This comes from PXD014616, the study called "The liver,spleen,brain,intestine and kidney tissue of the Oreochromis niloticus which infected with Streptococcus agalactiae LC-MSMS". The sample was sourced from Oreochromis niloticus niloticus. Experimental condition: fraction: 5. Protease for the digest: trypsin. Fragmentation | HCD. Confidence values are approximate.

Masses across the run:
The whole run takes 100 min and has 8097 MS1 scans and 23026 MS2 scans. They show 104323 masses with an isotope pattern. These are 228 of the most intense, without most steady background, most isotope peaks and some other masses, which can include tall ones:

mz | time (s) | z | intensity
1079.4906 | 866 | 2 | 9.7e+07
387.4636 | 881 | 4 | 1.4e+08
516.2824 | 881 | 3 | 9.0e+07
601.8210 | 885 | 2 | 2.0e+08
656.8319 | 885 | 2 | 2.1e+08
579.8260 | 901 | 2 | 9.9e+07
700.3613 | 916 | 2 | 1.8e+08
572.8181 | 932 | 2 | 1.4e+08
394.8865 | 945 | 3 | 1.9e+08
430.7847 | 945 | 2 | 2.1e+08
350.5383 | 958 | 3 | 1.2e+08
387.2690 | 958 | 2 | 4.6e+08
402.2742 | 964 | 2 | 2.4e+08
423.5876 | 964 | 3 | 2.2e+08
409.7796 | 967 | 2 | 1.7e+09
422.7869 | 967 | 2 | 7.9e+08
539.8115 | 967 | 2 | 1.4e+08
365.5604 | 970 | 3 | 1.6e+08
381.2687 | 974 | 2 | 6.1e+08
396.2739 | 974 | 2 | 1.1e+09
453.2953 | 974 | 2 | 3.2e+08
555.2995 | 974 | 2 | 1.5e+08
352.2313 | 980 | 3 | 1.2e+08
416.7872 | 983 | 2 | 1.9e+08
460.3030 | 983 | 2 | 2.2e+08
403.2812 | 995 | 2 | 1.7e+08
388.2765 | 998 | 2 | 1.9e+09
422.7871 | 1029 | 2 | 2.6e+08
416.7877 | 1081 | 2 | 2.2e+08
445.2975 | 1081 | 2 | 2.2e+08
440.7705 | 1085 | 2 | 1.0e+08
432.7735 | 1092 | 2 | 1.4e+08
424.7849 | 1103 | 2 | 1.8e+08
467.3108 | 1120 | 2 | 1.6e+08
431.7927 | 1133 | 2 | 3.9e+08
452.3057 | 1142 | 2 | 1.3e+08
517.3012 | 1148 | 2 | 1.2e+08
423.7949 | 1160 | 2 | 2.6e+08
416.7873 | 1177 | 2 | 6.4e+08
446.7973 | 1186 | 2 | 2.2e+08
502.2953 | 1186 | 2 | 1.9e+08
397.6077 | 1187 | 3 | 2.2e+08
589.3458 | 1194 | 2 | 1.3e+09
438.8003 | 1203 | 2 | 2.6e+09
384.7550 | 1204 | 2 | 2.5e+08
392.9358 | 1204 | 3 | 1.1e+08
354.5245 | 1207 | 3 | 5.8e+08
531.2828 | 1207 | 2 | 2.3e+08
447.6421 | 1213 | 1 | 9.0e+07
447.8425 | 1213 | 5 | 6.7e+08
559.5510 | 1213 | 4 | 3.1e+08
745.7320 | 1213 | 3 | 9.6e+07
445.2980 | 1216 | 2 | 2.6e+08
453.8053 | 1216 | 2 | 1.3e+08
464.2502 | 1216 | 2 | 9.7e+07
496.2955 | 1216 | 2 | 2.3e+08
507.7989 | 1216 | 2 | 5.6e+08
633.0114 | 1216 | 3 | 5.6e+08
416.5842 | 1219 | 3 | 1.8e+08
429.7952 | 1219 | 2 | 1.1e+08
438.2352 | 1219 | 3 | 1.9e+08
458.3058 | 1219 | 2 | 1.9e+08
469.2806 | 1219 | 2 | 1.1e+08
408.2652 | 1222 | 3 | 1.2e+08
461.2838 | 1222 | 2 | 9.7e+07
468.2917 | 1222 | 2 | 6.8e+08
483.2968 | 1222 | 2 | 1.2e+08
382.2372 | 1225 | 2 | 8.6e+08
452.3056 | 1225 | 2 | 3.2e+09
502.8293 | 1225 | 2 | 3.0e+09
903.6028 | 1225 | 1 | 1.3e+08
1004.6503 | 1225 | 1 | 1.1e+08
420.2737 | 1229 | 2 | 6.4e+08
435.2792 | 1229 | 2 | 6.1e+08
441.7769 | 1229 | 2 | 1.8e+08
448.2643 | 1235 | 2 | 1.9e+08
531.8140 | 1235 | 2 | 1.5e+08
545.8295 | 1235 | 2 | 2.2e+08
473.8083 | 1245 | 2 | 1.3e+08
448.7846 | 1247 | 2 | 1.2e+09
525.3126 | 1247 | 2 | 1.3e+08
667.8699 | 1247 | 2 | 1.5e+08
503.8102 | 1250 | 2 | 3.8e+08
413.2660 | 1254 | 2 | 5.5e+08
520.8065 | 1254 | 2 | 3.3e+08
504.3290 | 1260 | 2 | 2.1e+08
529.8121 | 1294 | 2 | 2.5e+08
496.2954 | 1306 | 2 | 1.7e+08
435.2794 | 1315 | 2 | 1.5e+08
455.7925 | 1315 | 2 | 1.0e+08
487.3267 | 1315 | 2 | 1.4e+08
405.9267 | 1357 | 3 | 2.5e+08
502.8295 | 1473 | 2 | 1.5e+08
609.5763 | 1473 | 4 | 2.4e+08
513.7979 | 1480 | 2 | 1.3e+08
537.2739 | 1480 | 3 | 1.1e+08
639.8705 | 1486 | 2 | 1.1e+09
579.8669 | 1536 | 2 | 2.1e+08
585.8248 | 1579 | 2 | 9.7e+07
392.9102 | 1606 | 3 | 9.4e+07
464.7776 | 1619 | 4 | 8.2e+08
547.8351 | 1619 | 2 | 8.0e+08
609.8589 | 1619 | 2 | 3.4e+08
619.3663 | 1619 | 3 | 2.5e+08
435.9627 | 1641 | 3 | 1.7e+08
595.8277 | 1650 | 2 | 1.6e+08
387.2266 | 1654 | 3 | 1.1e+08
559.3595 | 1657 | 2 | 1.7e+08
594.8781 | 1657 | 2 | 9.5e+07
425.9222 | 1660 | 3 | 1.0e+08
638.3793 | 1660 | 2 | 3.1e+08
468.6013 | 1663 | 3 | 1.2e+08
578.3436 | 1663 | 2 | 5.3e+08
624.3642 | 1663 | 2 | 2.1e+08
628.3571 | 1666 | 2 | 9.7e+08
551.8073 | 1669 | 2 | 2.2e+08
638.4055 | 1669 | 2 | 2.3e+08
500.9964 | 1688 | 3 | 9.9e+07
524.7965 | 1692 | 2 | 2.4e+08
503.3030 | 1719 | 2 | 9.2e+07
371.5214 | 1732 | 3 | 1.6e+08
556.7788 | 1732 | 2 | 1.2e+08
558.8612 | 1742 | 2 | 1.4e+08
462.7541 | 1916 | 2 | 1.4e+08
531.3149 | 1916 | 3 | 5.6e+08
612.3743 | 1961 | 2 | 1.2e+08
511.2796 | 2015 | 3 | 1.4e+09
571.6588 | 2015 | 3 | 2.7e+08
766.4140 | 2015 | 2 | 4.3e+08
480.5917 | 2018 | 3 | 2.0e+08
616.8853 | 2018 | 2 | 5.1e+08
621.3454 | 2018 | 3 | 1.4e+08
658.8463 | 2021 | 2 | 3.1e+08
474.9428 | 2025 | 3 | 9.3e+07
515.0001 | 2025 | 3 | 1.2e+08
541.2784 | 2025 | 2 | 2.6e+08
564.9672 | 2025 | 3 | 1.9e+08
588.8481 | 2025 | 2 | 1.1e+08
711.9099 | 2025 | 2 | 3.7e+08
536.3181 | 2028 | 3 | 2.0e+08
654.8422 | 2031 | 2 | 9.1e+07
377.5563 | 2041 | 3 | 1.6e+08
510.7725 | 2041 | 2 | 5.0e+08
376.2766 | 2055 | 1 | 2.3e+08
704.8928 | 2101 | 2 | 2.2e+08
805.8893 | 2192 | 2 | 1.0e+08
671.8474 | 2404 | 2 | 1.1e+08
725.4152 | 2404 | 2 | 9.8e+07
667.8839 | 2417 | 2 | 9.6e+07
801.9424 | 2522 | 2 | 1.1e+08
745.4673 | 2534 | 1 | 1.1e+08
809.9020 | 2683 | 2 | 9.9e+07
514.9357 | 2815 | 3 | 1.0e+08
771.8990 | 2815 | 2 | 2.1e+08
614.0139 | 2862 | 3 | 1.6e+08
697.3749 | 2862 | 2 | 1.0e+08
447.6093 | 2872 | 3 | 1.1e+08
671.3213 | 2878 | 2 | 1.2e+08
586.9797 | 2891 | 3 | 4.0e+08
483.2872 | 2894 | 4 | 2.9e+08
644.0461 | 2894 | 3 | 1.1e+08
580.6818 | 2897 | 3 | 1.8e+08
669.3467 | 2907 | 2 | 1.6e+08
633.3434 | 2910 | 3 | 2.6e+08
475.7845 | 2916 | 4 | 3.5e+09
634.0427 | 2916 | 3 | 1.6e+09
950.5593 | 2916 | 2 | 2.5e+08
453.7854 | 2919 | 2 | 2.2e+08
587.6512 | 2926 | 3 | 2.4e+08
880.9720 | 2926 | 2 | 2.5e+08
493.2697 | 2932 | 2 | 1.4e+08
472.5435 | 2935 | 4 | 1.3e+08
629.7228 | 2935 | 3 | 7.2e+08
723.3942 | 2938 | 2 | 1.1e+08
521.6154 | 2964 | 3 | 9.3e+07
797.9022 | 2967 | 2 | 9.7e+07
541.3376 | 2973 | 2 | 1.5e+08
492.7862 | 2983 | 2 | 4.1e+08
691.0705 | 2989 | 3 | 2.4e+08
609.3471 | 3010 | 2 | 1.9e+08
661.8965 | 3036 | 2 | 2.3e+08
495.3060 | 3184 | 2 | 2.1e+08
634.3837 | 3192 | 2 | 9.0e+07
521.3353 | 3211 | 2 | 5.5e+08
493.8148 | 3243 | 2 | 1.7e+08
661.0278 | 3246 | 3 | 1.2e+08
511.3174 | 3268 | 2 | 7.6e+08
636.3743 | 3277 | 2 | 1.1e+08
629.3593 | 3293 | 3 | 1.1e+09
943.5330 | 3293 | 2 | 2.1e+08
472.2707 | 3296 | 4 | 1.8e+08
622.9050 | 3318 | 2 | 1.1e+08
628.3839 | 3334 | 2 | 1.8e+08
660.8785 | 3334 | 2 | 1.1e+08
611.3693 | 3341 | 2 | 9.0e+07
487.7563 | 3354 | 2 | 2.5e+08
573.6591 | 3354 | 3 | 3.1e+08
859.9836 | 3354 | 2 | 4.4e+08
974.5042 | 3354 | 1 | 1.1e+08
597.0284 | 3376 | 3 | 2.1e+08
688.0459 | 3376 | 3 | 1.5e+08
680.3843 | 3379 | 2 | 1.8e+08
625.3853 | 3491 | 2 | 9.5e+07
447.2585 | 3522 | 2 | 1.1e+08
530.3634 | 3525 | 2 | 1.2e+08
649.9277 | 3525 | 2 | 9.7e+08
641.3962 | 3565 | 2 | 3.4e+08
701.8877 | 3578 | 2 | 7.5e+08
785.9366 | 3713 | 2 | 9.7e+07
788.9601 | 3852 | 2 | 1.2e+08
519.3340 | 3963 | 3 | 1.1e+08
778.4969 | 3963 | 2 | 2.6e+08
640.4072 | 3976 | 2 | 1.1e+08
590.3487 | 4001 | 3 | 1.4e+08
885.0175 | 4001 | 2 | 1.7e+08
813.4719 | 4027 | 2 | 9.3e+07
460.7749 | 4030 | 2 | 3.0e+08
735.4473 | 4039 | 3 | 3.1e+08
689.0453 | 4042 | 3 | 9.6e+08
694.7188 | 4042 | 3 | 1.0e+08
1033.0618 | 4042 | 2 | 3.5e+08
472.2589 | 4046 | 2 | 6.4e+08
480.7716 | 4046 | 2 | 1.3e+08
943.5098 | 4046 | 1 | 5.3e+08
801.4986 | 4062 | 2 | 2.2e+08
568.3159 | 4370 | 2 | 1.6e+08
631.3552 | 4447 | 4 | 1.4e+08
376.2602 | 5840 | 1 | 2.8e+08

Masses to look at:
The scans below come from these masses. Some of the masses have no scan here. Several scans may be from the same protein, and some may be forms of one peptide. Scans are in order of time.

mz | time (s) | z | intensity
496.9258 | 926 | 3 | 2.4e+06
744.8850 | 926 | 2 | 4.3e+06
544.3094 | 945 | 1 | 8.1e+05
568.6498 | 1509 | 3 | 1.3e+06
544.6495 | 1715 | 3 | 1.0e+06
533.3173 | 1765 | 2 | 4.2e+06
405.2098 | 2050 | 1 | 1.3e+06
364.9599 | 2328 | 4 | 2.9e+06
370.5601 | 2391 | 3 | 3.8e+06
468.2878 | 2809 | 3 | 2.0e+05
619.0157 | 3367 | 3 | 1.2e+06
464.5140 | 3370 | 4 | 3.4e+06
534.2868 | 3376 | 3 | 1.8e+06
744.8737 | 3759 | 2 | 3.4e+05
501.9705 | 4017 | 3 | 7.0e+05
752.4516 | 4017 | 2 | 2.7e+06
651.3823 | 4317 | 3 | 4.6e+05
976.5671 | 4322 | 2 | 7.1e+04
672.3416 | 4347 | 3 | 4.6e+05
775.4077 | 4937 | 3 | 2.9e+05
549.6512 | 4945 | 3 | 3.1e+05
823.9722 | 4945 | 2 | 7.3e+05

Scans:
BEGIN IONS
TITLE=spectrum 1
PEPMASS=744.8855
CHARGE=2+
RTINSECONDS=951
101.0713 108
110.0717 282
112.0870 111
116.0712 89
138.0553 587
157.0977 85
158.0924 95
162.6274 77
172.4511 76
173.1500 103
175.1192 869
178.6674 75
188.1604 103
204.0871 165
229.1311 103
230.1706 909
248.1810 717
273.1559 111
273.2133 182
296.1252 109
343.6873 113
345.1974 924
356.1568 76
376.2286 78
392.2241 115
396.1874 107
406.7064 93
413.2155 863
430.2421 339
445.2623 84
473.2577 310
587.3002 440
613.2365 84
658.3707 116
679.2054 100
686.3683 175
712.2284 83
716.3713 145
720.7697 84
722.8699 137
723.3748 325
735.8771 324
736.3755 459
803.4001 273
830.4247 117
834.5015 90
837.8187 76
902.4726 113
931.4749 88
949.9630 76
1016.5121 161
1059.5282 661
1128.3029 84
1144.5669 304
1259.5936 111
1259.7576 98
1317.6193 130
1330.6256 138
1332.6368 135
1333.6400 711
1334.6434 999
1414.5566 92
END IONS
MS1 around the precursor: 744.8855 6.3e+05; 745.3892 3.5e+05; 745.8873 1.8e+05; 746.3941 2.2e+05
Peak annotations:
y1 +R 175.12
y4 +PSA 430.24
y7 +GTQ 716.37
y8 +S 803.40
y9 +V 902.47
y10 +N 1016.51
y11 +Q 1144.57
b1 +(tmt)-D 345.20
b2 +Q 473.26
b3 +N 587.30
b4 +V 686.37
b6 +SG 830.42
b7 +T 931.47
b8 +Q 1059.53
y1-17 158.09
y2-17 229.13
y4-17 413.22
a2 445.26
a4 658.37
precursor-18(2+) 735.88
precursor-17(2+) 736.38
imm(Q) 101.07
imm(R-17) 112.09
tag ion 230.17
ID: (tmt)-DQNVSGTQPSAR (0.99)
Protein: FH2 domain-containing protein 1 (LOC102077743, A0A669D755)

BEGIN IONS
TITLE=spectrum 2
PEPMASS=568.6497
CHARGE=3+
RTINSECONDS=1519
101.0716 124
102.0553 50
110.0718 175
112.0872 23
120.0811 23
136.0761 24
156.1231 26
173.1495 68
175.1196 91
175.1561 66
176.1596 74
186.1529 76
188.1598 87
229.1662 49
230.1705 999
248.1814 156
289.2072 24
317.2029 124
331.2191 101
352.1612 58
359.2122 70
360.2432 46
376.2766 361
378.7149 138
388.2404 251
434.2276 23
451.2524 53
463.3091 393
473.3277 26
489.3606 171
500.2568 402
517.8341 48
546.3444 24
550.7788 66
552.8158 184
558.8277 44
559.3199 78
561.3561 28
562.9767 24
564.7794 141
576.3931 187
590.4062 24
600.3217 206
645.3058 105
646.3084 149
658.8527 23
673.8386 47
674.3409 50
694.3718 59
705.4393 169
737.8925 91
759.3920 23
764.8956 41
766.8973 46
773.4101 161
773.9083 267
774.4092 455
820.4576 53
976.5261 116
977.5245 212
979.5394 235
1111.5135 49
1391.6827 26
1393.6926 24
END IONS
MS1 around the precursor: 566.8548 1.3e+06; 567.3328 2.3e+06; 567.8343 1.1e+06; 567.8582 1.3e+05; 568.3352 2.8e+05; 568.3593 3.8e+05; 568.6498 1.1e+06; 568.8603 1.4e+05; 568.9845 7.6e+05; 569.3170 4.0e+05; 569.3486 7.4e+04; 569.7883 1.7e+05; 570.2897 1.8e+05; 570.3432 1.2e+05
Peak annotations:
y1 +K(tmt) 376.28
y2 +S 463.31
y3 +I 576.39
y4 +E 705.44
y5 +D 820.46
y7(2+) +RQ 552.82
y9(2+) +PD 658.85
y10(2+) +A 694.37
b1 +(tmt)-S 317.20
b2 +A 388.24
b4 +PD 600.32
b5(2+) +R 378.71
b7(2+) +QD 500.26
b8(2+) +E 564.78
b6-17(2+) 434.23
a1 289.21
a2 360.24
precursor-17(3+) 562.98
imm(Q) 101.07
imm(E) 102.06
imm(R-17) 112.09
tag ion 230.17
ID: (tmt)-SAPDRQDEISK(tmt) (0.99)
Protein: Protein argonaute-2 (AGO2, A0A669CIX8)

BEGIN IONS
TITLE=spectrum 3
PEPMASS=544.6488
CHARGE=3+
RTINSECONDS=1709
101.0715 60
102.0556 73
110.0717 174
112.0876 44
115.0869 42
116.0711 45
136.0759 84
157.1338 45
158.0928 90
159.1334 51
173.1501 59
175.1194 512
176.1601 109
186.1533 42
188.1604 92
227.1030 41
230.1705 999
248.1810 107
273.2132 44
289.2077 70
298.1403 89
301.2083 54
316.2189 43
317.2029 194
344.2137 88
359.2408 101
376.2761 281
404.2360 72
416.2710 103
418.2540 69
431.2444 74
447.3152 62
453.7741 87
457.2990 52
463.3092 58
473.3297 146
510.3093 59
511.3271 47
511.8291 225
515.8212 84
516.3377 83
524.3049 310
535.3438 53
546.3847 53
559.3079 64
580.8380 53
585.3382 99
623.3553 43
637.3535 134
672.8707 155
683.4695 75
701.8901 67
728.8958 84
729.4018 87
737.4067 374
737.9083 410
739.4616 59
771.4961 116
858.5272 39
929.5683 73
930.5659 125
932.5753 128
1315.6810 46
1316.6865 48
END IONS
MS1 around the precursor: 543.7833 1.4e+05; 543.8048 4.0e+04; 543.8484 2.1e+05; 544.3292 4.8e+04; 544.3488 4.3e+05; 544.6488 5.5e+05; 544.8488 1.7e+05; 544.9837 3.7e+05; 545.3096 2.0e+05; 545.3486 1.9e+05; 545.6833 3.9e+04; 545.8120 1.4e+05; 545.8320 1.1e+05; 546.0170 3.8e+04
Peak annotations:
y1 +R 175.12
y3 +AI 359.24
y5 +PE 585.34
y8(2+) +SMK(tmt) 580.84
b1 +(tmt)-N 344.21
b3 +QS 559.31
b5(2+) +MK(tmt) 524.30
b7(2+) +PE 637.35
b8(2+) +A 672.87
y1-17 158.09
a1 316.22
PEA internal 298.14
imm(Q) 101.07
imm(E) 102.06
imm(R-17) 112.09
tag ion 230.17
ID: (tmt)-NQSMK(tmt)PEAIR (0.99)
Protein: Peroxisomal multifunctional enzyme type 2 (HSD17B4, I3KAV2)

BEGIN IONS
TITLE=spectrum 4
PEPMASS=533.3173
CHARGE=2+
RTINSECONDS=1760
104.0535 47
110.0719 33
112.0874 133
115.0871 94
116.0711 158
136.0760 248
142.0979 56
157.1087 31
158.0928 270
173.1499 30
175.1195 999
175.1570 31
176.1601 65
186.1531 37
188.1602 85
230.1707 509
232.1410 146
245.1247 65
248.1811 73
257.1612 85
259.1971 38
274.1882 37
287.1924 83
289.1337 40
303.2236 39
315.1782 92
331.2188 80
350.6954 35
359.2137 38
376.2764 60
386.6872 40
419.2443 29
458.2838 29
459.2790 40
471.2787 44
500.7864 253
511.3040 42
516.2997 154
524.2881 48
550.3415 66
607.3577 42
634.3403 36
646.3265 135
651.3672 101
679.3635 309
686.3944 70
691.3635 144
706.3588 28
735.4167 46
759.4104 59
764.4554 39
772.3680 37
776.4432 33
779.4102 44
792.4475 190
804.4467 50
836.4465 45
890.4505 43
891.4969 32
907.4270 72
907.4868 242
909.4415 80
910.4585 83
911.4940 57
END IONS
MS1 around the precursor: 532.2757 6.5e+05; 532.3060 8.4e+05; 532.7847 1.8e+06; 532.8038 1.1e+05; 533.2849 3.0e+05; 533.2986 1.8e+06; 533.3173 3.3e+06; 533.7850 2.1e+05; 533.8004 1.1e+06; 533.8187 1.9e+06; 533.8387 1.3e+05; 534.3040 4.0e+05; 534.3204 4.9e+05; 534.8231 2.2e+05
Peak annotations:
y1 +R 175.12
y2 +V 274.19
y4 +YI 550.34
y5 +G 607.36
y6 +Q 735.42
b1 +(tmt)-T 331.22
b2 +Q 459.28
b3 +G 516.30
b4 +Y 679.36
b5 +I 792.45
y1-18 157.11
y1-17 158.09
y2-17 257.16
a1 303.22
a4 651.37
a5 764.46
imm(R-17) 112.09
imm(Y) 136.08
tag ion 230.17
ID: (tmt)-TQGYIVR (0.99)
Protein: Peroxisomal multifunctional enzyme type 2 (HSD17B4, I3KAV2)
Another precursor seems to contribute: (tmt)-GPSYGLSR (2+, m/z 533.30): b3 471.28, b4 634.34, b5 691.36, y7 779.41, b6 804.45

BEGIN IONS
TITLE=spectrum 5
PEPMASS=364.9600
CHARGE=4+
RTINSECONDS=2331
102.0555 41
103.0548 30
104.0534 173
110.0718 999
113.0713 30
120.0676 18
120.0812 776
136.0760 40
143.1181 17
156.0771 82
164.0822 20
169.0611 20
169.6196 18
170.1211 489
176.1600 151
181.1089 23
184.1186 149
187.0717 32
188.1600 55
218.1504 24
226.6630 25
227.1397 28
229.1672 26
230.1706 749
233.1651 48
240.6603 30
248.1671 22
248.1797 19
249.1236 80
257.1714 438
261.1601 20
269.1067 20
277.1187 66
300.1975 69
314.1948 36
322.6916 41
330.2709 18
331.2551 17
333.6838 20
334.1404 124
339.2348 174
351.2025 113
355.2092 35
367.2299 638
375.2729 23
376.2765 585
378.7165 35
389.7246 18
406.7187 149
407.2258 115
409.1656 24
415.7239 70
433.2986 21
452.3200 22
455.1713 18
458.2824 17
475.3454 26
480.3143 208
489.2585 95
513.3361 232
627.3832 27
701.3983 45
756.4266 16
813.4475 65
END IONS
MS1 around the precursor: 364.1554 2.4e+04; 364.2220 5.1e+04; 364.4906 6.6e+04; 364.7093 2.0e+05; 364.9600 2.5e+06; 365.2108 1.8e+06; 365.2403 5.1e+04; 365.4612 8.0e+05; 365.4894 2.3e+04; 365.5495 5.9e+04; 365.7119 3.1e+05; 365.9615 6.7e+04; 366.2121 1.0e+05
Peak annotations: none
ID: unidentified

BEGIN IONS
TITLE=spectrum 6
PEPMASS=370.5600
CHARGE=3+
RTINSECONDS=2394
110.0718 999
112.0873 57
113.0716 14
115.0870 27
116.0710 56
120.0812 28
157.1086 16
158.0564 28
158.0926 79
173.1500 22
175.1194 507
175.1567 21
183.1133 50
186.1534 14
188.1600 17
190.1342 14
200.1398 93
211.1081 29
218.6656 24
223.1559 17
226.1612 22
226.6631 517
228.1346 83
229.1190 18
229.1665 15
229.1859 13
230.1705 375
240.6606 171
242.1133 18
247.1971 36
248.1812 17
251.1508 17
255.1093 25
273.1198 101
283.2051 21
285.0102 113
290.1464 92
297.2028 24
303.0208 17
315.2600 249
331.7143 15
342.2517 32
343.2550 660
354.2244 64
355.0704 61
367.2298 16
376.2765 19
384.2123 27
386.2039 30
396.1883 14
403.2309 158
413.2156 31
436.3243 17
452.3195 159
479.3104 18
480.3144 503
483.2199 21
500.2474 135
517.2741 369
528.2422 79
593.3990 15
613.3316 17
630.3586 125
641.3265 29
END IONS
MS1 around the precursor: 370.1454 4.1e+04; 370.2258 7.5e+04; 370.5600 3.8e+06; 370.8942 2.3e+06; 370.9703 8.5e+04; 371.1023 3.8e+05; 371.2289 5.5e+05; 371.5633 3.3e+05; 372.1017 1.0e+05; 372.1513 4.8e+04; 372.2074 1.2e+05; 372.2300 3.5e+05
Peak annotations:
y1 +R 175.12
y2 +D 290.15
y3 +L 403.23
y4 +N 517.27
y5 +L 630.36
y6(2+) +H 384.21
b1 +(tmt)-L 343.26
b2 +H 480.31
b2(2+) 240.66
b3 +L 593.40
b3(2+) 297.20
b4(2+) +N 354.22
y1-18 157.11
y1-17 158.09
y2-17 273.12
y3-17 386.20
y4-17 500.25
y5-17 613.33
a1 315.26
a2 452.32
LN-28 internal 200.14
HL-28 internal 223.16
LN internal 228.13
LD internal 229.12
HL internal 251.15
imm(H) 110.07
imm(R-17) 112.09
tag ion 230.17
ID: (tmt)-LHLNLDR (0.99)
Protein: RNA-binding protein 8A (RBM8A, A0A669FAD3)

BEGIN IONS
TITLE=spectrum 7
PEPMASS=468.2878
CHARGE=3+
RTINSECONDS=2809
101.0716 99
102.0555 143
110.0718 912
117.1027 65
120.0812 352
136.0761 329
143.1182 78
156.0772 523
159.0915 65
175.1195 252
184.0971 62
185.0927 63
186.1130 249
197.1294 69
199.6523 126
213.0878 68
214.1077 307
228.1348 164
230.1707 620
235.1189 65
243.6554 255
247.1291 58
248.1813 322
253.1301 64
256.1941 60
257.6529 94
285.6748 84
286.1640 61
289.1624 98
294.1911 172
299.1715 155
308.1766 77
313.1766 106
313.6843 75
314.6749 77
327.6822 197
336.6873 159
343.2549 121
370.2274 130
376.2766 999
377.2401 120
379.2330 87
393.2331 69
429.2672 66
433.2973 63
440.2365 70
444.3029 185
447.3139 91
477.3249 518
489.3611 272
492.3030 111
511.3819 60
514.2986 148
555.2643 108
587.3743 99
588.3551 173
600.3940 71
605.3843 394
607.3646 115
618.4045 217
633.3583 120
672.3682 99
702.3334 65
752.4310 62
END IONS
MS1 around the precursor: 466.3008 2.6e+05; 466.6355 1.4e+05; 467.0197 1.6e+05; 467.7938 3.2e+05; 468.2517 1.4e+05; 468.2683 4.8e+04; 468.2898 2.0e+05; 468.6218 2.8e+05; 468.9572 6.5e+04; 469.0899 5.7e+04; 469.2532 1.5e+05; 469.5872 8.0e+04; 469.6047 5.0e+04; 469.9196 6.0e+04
Peak annotations:
y1 +K(tmt) 376.28
y2 +I 489.36
y3 +E 618.40
b1 +(tmt)-F 377.24
b2 +H 514.30
b2(2+) 257.65
b3(2+) +T 308.18
b4 +G 672.37
b4(2+) 336.69
b5(2+) +I 393.23
y3-18 600.39
b3-18(2+) 299.17
b4-18(2+) 327.68
imm(E) 102.06
imm(H) 110.07
imm(F) 120.08
tag ion 230.17
ID: (tmt)-FHTGIEIK(tmt) (0.99)
Protein: Protein argonaute-2 (AGO2, A0A669CIX8)

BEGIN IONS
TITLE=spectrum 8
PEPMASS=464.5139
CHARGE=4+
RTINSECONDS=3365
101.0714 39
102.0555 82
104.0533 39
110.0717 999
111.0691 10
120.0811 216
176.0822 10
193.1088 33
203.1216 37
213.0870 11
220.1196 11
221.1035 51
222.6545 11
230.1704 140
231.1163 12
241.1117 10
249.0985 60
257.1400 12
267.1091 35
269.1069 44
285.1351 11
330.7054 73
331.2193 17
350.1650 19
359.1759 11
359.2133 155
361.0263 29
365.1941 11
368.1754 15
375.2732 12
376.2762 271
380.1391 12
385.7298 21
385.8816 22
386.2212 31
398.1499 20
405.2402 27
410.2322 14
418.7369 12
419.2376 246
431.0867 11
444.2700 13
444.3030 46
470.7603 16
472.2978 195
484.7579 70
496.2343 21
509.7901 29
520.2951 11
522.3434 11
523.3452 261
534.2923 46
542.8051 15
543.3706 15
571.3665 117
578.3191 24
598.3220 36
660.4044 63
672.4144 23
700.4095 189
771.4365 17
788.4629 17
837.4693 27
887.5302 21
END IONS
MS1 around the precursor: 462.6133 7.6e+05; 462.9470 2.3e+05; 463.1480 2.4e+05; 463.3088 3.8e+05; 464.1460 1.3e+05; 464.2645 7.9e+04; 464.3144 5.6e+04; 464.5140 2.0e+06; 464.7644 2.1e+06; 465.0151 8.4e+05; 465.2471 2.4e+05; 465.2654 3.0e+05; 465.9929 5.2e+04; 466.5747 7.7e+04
Peak annotations:
y1 +K(tmt) 376.28
y2 +F 523.35
y3 +H 660.40
y3(2+) 330.71
y4 +Q 788.46
y5 +V 887.53
y5(2+) 444.27
y6(2+) +M 509.79
y7(2+) +H 578.32
y7(3+) 385.88
b1 +(tmt)-E 359.21
b2 +I 472.30
b3 +V 571.37
b4 +E 700.41
b5 +H 837.47
b5(2+) 419.24
b6(2+) +M 484.76
b7(2+) +V 534.29
b8(2+) +Q 598.32
y4-17 771.44
y4-17(2+) 386.22
b5-18(2+) 410.23
a1 331.22
a2 444.30
a3 543.37
a4 672.41
MV-28 internal 203.12
MV internal 231.12
HM-28 internal 241.11
EH-18 internal 249.10
HF-28 internal 257.14
EH internal 267.11
HM internal 269.11
HF internal 285.14
MVQ internal 359.18
VQH internal 365.19
HMV internal 368.18
EHM-18 internal 380.14
EHM internal 398.15
HMVQ internal 496.23
imm(Q) 101.07
imm(E) 102.06
imm(M) 104.05
imm(H) 110.07
imm(F) 120.08
tag ion 230.17
ID: (tmt)-EIVEHMVQHFK(tmt) (0.99)
Protein: Protein argonaute-2 (AGO2, A0A669CIX8)

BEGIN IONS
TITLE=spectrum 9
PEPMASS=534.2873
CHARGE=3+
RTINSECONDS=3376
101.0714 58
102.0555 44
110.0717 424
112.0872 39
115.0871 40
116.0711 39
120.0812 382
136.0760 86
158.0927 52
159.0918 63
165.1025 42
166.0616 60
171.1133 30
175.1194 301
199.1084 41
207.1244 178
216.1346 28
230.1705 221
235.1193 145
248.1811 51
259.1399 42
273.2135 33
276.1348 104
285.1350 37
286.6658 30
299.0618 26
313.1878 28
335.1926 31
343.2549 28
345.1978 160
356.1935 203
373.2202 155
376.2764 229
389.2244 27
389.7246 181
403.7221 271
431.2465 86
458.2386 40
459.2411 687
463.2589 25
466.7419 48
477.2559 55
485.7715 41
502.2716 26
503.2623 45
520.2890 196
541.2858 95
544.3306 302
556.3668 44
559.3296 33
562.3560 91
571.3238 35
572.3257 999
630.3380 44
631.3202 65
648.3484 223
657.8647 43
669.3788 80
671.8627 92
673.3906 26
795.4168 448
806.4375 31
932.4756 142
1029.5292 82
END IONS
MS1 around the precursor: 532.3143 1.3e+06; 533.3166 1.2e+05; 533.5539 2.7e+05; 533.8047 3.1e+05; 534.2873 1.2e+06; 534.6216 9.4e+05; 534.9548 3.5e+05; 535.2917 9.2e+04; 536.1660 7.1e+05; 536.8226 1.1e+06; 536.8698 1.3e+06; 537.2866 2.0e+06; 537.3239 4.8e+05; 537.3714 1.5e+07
Peak annotations: none
ID: none found

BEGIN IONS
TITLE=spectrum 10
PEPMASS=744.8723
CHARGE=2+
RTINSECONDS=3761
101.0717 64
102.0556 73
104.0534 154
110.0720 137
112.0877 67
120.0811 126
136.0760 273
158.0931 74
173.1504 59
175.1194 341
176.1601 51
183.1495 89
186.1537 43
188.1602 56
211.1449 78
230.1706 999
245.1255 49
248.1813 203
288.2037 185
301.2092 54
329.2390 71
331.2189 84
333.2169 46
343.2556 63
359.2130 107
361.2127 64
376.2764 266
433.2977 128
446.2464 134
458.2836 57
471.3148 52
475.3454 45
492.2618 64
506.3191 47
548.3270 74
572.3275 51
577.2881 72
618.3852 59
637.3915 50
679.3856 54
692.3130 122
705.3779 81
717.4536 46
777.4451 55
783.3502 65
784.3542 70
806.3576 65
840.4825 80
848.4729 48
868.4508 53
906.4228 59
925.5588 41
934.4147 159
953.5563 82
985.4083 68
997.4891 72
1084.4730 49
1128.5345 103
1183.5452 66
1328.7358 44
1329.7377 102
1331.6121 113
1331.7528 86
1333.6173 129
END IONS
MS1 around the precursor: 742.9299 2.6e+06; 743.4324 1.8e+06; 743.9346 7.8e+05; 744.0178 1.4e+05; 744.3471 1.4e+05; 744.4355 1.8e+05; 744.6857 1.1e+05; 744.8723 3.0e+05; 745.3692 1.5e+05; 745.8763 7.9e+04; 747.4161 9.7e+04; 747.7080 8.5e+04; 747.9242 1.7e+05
Peak annotations:
y1 +R 175.12
y4 +MVS 492.26
y6 +YE 784.35
b1 +(tmt)-M 361.21
b5 705.38
b6 +Y 868.45
b7 +E 997.49
b8 +M 1128.53
y1-17 158.09
y2-17 245.13
a1 333.22
imm(E) 102.06
imm(M) 104.05
imm(R-17) 112.09
imm(Y) 136.08
tag ion 230.17
ID: (tmt)-MSGSLYEMVSR (0.99)
Protein: FACT complex subunit SSRP1 (SSRP1, A0A669B0Q3)

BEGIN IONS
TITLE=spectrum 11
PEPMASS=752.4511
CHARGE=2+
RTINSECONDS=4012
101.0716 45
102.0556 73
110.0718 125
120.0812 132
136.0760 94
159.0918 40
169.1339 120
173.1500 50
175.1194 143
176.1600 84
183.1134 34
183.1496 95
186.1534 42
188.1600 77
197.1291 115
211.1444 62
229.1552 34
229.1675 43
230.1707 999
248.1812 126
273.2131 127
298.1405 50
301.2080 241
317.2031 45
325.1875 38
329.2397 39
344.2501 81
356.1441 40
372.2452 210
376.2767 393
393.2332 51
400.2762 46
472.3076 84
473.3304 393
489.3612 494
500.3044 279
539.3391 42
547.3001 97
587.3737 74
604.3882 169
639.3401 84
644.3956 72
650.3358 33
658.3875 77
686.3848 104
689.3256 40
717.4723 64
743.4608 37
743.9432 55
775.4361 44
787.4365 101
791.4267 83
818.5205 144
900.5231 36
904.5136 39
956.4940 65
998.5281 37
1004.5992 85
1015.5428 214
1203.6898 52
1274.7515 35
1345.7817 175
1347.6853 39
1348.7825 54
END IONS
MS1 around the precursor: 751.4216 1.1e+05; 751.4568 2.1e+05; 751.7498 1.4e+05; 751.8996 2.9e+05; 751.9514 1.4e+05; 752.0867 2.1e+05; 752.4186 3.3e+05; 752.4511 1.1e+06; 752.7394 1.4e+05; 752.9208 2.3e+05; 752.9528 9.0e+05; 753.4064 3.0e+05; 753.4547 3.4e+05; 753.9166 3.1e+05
Peak annotations:
y1 +K(tmt) 376.28
y2 +L 489.36
y3 +D 604.39
y4 +I 717.47
y5 +T 818.52
y6 +W 1004.60
y8 +AQ 1203.69
b1 +(tmt)-A 301.21
b2 +A 372.25
b3 +Q 500.30
b4 +W 686.38
b5 +T 787.44
b6 +I 900.52
b7 +D 1015.54
a1 273.21
a2 344.25
a3 472.31
a4 658.39
precursor-17(2+) 743.94
imm(Q) 101.07
imm(W) 159.09
tag ion 230.17
ID: (tmt)-AAQWTIDLK(tmt) (0.99)
Protein: Peroxisomal multifunctional enzyme type 2 (HSD17B4, I3KAV2)

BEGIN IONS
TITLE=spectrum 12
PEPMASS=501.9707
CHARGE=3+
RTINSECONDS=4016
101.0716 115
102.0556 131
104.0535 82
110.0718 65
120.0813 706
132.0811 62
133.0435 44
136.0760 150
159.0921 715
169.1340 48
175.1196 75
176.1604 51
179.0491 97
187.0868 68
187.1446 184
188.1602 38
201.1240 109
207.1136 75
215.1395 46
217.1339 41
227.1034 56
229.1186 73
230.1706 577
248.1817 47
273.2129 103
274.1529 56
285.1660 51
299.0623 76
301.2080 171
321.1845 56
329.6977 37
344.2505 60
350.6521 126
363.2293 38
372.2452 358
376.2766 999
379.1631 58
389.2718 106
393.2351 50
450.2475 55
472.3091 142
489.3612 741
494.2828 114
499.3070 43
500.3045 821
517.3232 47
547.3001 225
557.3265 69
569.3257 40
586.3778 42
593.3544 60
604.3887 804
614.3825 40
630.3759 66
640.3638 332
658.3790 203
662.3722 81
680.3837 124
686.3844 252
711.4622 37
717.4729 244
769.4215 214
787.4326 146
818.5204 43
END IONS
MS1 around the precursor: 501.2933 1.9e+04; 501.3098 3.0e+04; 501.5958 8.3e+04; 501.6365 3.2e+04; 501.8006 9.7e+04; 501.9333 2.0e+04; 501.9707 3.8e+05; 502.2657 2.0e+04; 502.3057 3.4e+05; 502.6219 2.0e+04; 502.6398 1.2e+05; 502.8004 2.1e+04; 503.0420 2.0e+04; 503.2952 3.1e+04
The same neutral mass as scan 11, at another charge and at about the same time. Recurring here: scan 11's b3, b4, b5, y1, y2, y3, y4 and y5.
Peak annotations:
y1 +K(tmt) 376.28
y2 +L 489.36
y3 +D 604.39
y4 +I 717.47
y5 +T 818.52
b1 +(tmt)-A 301.21
b2 +A 372.25
b3 +Q 500.30
b4 +W 686.38
b5 +T 787.43
y3-18 586.38
b5-18 769.42
a1 273.21
a2 344.25
a3 472.31
TI-28 internal 187.14
ID-28 internal 201.12
TI internal 215.14
ID internal 229.12
imm(Q) 101.07
imm(W) 159.09
tag ion 230.17
ID: (tmt)-AAQWTIDLK(tmt) (0.99)
Protein: Peroxisomal multifunctional enzyme type 2 (HSD17B4, I3KAV2)

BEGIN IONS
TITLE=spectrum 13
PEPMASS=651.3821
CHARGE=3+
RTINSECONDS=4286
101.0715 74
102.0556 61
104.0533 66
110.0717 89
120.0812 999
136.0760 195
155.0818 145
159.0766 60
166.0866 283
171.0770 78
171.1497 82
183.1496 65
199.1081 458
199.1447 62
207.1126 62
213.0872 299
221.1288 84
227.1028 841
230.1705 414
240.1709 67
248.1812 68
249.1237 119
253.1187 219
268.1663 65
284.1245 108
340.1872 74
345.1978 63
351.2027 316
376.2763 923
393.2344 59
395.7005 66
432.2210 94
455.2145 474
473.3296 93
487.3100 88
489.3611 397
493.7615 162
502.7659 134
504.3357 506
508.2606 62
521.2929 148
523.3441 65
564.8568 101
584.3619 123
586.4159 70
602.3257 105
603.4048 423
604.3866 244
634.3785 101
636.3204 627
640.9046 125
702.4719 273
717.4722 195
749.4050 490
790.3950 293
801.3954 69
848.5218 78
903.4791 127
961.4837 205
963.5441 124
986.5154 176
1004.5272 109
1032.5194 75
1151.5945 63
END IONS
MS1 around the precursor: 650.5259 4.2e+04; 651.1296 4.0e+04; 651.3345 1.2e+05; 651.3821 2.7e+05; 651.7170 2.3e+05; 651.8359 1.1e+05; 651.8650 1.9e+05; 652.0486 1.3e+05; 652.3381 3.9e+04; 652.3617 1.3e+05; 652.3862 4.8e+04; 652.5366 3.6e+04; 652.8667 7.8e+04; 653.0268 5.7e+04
Peak annotations:
y1 +K(tmt) 376.28
y2 +Q 504.34
y3 +V 603.40
y4 +V 702.47
b1 +(tmt)-D 345.20
b2 +Y 508.26
b3 +Q 636.32
b5 +PG 790.40
b6 +I 903.48
b7 +T 1004.53
b8 +F 1151.59
y2-17 487.31
b7-18 986.52
PGI internal 268.17
imm(Q) 101.07
imm(F) 120.08
imm(Y) 136.08
tag ion 230.17
ID: (tmt)-DYQPGITFVVVQK(tmt) (0.99)
Protein: Protein argonaute-2 (AGO2, A0A669CIX8)

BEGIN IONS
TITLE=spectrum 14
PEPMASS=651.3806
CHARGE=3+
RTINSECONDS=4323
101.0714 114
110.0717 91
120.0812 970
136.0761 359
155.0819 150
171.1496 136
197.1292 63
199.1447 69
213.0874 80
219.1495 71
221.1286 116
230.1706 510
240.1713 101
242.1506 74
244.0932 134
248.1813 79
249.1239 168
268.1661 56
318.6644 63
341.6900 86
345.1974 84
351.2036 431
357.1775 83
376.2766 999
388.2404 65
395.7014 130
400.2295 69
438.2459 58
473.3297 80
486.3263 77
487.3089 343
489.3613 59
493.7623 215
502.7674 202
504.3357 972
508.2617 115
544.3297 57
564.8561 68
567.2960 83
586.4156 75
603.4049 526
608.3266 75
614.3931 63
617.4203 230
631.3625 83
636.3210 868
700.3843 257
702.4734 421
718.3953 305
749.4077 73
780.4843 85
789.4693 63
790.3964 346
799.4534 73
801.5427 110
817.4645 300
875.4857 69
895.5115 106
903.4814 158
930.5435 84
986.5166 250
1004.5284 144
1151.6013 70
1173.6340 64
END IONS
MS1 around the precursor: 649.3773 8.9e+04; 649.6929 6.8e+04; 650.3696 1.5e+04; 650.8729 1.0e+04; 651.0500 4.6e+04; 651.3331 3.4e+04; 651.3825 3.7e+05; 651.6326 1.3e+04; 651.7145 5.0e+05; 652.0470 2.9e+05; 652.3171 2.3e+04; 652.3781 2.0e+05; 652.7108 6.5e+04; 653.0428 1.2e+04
The same precursor as scan 13. The peaks in common include that scan's b5, b6, b7, b8, y1, y2, y3 and y4.
Peak annotations:
y1 +K(tmt) 376.28
y2 +Q 504.34
y3 +V 603.40
y4 +V 702.47
y5 +V 801.54
b1 +(tmt)-D 345.20
b2 +Y 508.26
b3 +Q 636.32
b5 +PG 790.40
b6 +I 903.48
b7 +T 1004.53
b8 +F 1151.60
y2-18 486.33
y2-17 487.31
b7-18 986.52
a3 608.33
a6 875.49
PG internal 155.08
VV-28 internal 171.15
VV internal 199.14
TF-28 internal 221.13
TF internal 249.12
PGI internal 268.17
imm(Q) 101.07
imm(F) 120.08
imm(Y) 136.08
tag ion 230.17
ID: (tmt)-DYQPGITFVVVQK(tmt) (0.99)
Protein: Protein argonaute-2 (AGO2, A0A669CIX8)

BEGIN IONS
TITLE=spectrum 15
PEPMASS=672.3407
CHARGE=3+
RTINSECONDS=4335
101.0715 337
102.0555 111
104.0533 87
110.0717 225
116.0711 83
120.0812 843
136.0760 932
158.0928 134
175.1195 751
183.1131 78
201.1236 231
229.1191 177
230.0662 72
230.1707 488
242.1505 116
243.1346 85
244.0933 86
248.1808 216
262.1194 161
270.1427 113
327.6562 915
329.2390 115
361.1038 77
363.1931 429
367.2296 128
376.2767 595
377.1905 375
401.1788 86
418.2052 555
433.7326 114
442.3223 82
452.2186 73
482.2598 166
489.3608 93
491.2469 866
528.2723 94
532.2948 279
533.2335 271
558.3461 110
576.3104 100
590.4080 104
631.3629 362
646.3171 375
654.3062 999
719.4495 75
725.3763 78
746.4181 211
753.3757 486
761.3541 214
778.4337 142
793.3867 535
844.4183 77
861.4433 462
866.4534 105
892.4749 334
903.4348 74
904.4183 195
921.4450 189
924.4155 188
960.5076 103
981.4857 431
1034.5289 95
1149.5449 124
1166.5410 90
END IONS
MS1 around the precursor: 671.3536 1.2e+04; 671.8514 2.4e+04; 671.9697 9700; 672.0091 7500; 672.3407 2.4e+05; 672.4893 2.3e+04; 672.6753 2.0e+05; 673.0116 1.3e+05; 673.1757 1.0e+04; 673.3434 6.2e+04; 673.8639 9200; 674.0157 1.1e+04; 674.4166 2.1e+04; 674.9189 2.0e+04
Peak annotations:
y1 +R 175.12
y3 +QD 418.21
y4 +D 533.23
y5 +L 646.32
y6 +F 793.39
y7 +Q 921.45
y8 +L 1034.53
b1 +(tmt)-H 367.23
b2 +D 482.26
b3(2+) +G 270.14
b4 +D 654.31
b4(2+) 327.66
b5 +V 753.38
b5(2+) 377.19
b6 +L 866.45
b6(2+) 433.73
b7 +D 981.49
b7(2+) 491.25
y1-17 158.09
y3-17 401.18
y7-18 903.43
y7-17 904.42
y7-18(2+) 452.22
a5 725.38
LD-28 internal 201.12
LD internal 229.12
LQ internal 242.15
DQ internal 244.09
imm(Q) 101.07
imm(H) 110.07
imm(F) 120.08
tag ion 230.17
ID: (tmt)-HDGDVLDLQFLDQDR (0.99)
Protein: Nucleoporin 43 (NUP43, I3JDR5)

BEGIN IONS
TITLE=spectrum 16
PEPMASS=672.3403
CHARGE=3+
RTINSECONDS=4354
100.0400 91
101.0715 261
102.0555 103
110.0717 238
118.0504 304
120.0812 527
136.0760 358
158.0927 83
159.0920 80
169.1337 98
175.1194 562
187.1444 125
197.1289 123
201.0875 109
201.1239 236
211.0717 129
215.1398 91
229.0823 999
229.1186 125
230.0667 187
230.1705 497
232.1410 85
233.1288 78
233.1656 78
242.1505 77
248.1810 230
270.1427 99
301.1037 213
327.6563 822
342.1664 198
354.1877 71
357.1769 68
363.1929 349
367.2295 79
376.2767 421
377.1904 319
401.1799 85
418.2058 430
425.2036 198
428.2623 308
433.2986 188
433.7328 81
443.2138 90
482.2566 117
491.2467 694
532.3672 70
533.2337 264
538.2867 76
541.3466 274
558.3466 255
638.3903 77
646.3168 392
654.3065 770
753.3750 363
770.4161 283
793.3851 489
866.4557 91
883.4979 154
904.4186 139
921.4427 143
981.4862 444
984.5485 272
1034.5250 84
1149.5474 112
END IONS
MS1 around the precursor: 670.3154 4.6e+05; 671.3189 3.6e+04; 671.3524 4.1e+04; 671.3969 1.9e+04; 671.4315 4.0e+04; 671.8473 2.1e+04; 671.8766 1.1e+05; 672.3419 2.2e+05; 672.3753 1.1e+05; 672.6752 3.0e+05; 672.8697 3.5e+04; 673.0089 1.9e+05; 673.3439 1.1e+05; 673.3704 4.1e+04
The same precursor as scan 15 and at about the same time. The peaks in common include scan 15's b7(2+), y1, y3, y4, y5, y6, y7 and y8.
Peak annotations:
y1 +R 175.12
y3 +QD 418.21
y4 +D 533.23
y5 +L 646.32
y6 +F 793.39
y7 +Q 921.44
y8 +L 1034.53
y9 +D 1149.55
b1 +(tmt)-H 367.23
b2 +D 482.26
b3(2+) +G 270.14
b4 +D 654.31
b4(2+) 327.66
b5 +V 753.38
b5(2+) 377.19
b6 +L 866.46
b6(2+) 433.73
b7 +D 981.49
b7(2+) 491.25
y1-17 158.09
y3-17 401.18
y7-17 904.42
LD-28 internal 201.12
LD internal 229.12
LQ internal 242.15
DLQ internal 357.18
DVLD internal 443.21
imm(Q) 101.07
imm(H) 110.07
imm(F) 120.08
tag ion 230.17
ID: (tmt)-HDGDVLDLQFLDQDR (0.99)
Protein: Nucleoporin 43 (NUP43, I3JDR5)

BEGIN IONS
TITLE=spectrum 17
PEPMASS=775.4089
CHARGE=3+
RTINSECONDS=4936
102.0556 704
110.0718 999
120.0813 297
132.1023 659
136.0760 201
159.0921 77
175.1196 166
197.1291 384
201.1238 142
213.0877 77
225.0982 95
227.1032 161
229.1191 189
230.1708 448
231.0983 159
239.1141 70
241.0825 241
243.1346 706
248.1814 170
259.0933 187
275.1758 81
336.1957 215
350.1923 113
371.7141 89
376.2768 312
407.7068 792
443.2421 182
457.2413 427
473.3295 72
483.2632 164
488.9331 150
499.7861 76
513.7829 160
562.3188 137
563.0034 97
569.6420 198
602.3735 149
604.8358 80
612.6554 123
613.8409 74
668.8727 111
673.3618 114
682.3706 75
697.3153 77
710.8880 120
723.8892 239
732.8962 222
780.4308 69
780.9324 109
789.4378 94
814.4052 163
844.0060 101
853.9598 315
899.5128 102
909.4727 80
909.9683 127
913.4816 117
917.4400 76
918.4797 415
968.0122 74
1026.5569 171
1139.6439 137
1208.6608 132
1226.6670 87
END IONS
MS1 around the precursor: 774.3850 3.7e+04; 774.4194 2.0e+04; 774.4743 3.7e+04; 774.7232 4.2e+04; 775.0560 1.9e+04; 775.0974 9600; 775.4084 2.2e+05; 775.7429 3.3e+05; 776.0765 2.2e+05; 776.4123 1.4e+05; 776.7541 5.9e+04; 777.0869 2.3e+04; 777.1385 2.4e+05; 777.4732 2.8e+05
Peak annotations:
y1 +L 132.10
b3 +(tmt)-FQG 562.32
b4(2+) +H 350.19
b5 +D 814.41
b5(2+) 407.71
b6 +V 913.48
b6(2+) 457.24
b7 +I 1026.56
b7(2+) 513.78
b8 +L 1139.64
b9 +S 1226.67
b9(2+) 613.84
b10(2+) +H 682.37
b11(2+) +T 732.90
b12(2+) +L 789.44
b13(2+) +E 853.96
b14(2+) +E 918.48
b15(2+) +V 968.01
y2-18 243.13
b9-18 1208.66
b9-18(2+) 604.84
b10-18(2+) 673.36
b11-18(2+) 723.89
b12-18(2+) 780.43
b14-18(2+) 909.47
b14-17(2+) 909.97
LS internal 201.12
SH internal 225.10
EV internal 229.12
EE-28 internal 231.10
HT internal 239.11
EE-18 internal 241.08
EE internal 259.09
imm(E) 102.06
imm(H) 110.07
imm(F) 120.08
tag ion 230.17
b12-18(2+)+i 780.93
ID: (tmt)-FQGHDVILSHTLEEVEEL (0.99)
Protein: Oxidized purine nucleoside triphosphate hydrolase (NUDT1, A0A669D9F9)

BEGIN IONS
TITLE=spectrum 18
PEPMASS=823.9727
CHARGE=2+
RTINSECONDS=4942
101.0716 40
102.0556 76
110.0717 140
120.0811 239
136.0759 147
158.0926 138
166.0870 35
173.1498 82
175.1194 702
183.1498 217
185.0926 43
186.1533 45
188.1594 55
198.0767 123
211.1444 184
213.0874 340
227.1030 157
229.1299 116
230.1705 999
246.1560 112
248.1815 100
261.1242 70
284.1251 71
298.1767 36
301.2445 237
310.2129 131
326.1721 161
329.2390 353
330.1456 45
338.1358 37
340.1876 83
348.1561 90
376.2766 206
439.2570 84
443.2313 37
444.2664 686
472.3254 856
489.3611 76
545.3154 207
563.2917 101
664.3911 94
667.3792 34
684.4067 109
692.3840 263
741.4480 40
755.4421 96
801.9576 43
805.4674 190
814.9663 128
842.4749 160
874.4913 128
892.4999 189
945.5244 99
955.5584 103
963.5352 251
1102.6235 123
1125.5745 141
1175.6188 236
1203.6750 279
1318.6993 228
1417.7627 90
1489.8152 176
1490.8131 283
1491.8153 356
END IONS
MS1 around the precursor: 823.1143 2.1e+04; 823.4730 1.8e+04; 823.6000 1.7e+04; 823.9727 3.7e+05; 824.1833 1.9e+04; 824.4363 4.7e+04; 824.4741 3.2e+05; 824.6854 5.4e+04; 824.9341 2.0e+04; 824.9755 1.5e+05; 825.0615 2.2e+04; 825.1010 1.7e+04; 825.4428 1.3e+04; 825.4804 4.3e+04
Peak annotations:
y1 +R 175.12
y2 +A 246.16
y4 +LL 472.33
y6 +PD 684.41
y7 +A 755.44
y8 +S 842.47
y9 +L 955.56
y10 +F 1102.62
y11 +T 1203.68
y12 +D 1318.70
b1 +(tmt)-V 329.24
b2 +D 444.27
b3 +T 545.32
b4 +F 692.38
b5 +L 805.47
b6 +S 892.50
b7 +A 963.54
b9 +PD 1175.62
y1-17 158.09
y2-17 229.13
y6-17 667.38
b6-18 874.49
b7-18 945.52
a1 301.24
a4 664.39
precursor-18(2+) 814.97
PD-28 internal 185.09
PD internal 213.09
APD internal 284.13
PDL internal 326.17
PDLL internal 439.26
imm(F) 120.08
tag ion 230.17
ID: (tmt)-VDTFLSAPDLLAR (0.99)
Protein: Ras interacting protein 1 (rasip1, I3K4U9)

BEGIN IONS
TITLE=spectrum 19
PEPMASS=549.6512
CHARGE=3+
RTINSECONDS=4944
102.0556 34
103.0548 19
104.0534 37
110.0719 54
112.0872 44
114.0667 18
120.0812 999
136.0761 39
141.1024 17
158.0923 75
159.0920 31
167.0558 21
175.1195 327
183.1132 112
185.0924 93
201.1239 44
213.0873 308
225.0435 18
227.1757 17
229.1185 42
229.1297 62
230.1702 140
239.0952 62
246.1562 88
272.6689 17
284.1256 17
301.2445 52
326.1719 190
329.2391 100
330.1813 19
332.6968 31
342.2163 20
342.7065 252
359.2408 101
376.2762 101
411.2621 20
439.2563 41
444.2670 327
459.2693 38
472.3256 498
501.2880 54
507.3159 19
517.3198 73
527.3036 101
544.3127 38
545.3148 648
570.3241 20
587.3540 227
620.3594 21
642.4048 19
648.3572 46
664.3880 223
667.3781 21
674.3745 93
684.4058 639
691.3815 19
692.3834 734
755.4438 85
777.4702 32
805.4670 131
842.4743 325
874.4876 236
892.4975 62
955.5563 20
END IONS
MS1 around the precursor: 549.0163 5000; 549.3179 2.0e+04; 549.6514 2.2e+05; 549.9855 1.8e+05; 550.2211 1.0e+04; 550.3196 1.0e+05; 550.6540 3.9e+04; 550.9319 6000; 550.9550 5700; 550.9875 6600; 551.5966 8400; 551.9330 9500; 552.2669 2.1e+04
Same neutral mass as scan 18, in a different charge state and at about the same time. Recurring here: scan 18's b6, y1, y2, y4, y6, y7, y8 and y9.
Peak annotations:
y1 +R 175.12
y2 +A 246.16
y3 +L 359.24
y4 +L 472.33
y5 +D 587.35
y6 +P 684.41
y6(2+) 342.71
y7 +A 755.44
y8 +S 842.47
y9 +L 955.56
b1 +(tmt)-V 329.24
b2 +D 444.27
b3 +T 545.31
b4 +F 692.38
b5 +L 805.47
b6 +S 892.50
y1-17 158.09
y2-17 229.13
y3-17 342.22
y5-17 570.32
y6-17 667.38
b3-18 527.30
b4-18 674.37
b6-18 874.49
a1 301.24
a3 517.32
a4 664.39
a5 777.47
LS-18 internal 183.11
PD-28 internal 185.09
LS internal 201.12
PD internal 213.09
LL internal 227.18
DL internal 229.12
APD internal 284.13
PDL internal 326.17
PDLL internal 439.26
imm(R-17) 112.09
imm(F) 120.08
tag ion 230.17
ID: (tmt)-VDTFLSAPDLLAR (0.99)
Protein: Ras interacting protein 1 (rasip1, I3K4U9)

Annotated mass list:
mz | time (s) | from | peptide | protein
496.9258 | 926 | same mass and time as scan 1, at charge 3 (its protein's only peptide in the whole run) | (tmt)-DQNVSGTQPSAR | FH2 domain-containing protein 1 (A0A669D755) (rests on one peptide)
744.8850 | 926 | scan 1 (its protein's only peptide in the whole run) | (tmt)-DQNVSGTQPSAR | FH2 domain-containing protein 1 (A0A669D755) (rests on one peptide)
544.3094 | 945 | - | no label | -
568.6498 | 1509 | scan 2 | (tmt)-SAPDRQDEISK(tmt) | AGO2
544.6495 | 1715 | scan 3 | (tmt)-NQSMK(tmt)PEAIR | HSD17B4
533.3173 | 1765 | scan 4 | (tmt)-TQGYIVR | HSD17B4
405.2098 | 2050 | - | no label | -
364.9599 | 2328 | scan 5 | no label | -
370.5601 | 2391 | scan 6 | (tmt)-LHLNLDR | RBM8A
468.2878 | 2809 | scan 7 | (tmt)-FHTGIEIK(tmt) | AGO2
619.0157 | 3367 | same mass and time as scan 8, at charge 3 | (tmt)-EIVEHMVQHFK(tmt) | AGO2
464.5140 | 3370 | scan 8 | (tmt)-EIVEHMVQHFK(tmt) | AGO2
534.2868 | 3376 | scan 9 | no label | -
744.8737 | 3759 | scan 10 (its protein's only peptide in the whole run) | (tmt)-MSGSLYEMVSR | SSRP1 (rests on one peptide)
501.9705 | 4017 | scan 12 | (tmt)-AAQWTIDLK(tmt) | HSD17B4
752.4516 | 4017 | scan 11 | (tmt)-AAQWTIDLK(tmt) | HSD17B4
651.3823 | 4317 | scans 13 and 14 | (tmt)-DYQPGITFVVVQK(tmt) | AGO2
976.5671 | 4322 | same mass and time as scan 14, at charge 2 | (tmt)-DYQPGITFVVVQK(tmt) | AGO2
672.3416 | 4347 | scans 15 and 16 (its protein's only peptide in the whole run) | (tmt)-HDGDVLDLQFLDQDR | NUP43 (rests on one peptide)
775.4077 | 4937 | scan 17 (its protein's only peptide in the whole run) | (tmt)-FQGHDVILSHTLEEVEEL | NUDT1 (rests on one peptide)
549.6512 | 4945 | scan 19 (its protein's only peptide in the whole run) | (tmt)-VDTFLSAPDLLAR | rasip1 (rests on one peptide)
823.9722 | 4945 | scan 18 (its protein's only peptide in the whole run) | (tmt)-VDTFLSAPDLLAR | rasip1 (rests on one peptide)

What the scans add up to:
- Scans 2, 7, 8, 13 and 14: 4 peptides of Protein argonaute-2 (AGO2, A0A669CIX8). These scans cover residues 84-94, 415-425, 486-493 and 741-753 of its 903 residues.
- Scans 3, 4, 11 and 12: 3 peptides of Peroxisomal multifunctional enzyme type 2 (HSD17B4, I3KAV2). These scans cover residues 243-249, 252-261 and 655-663 of its 730 residues.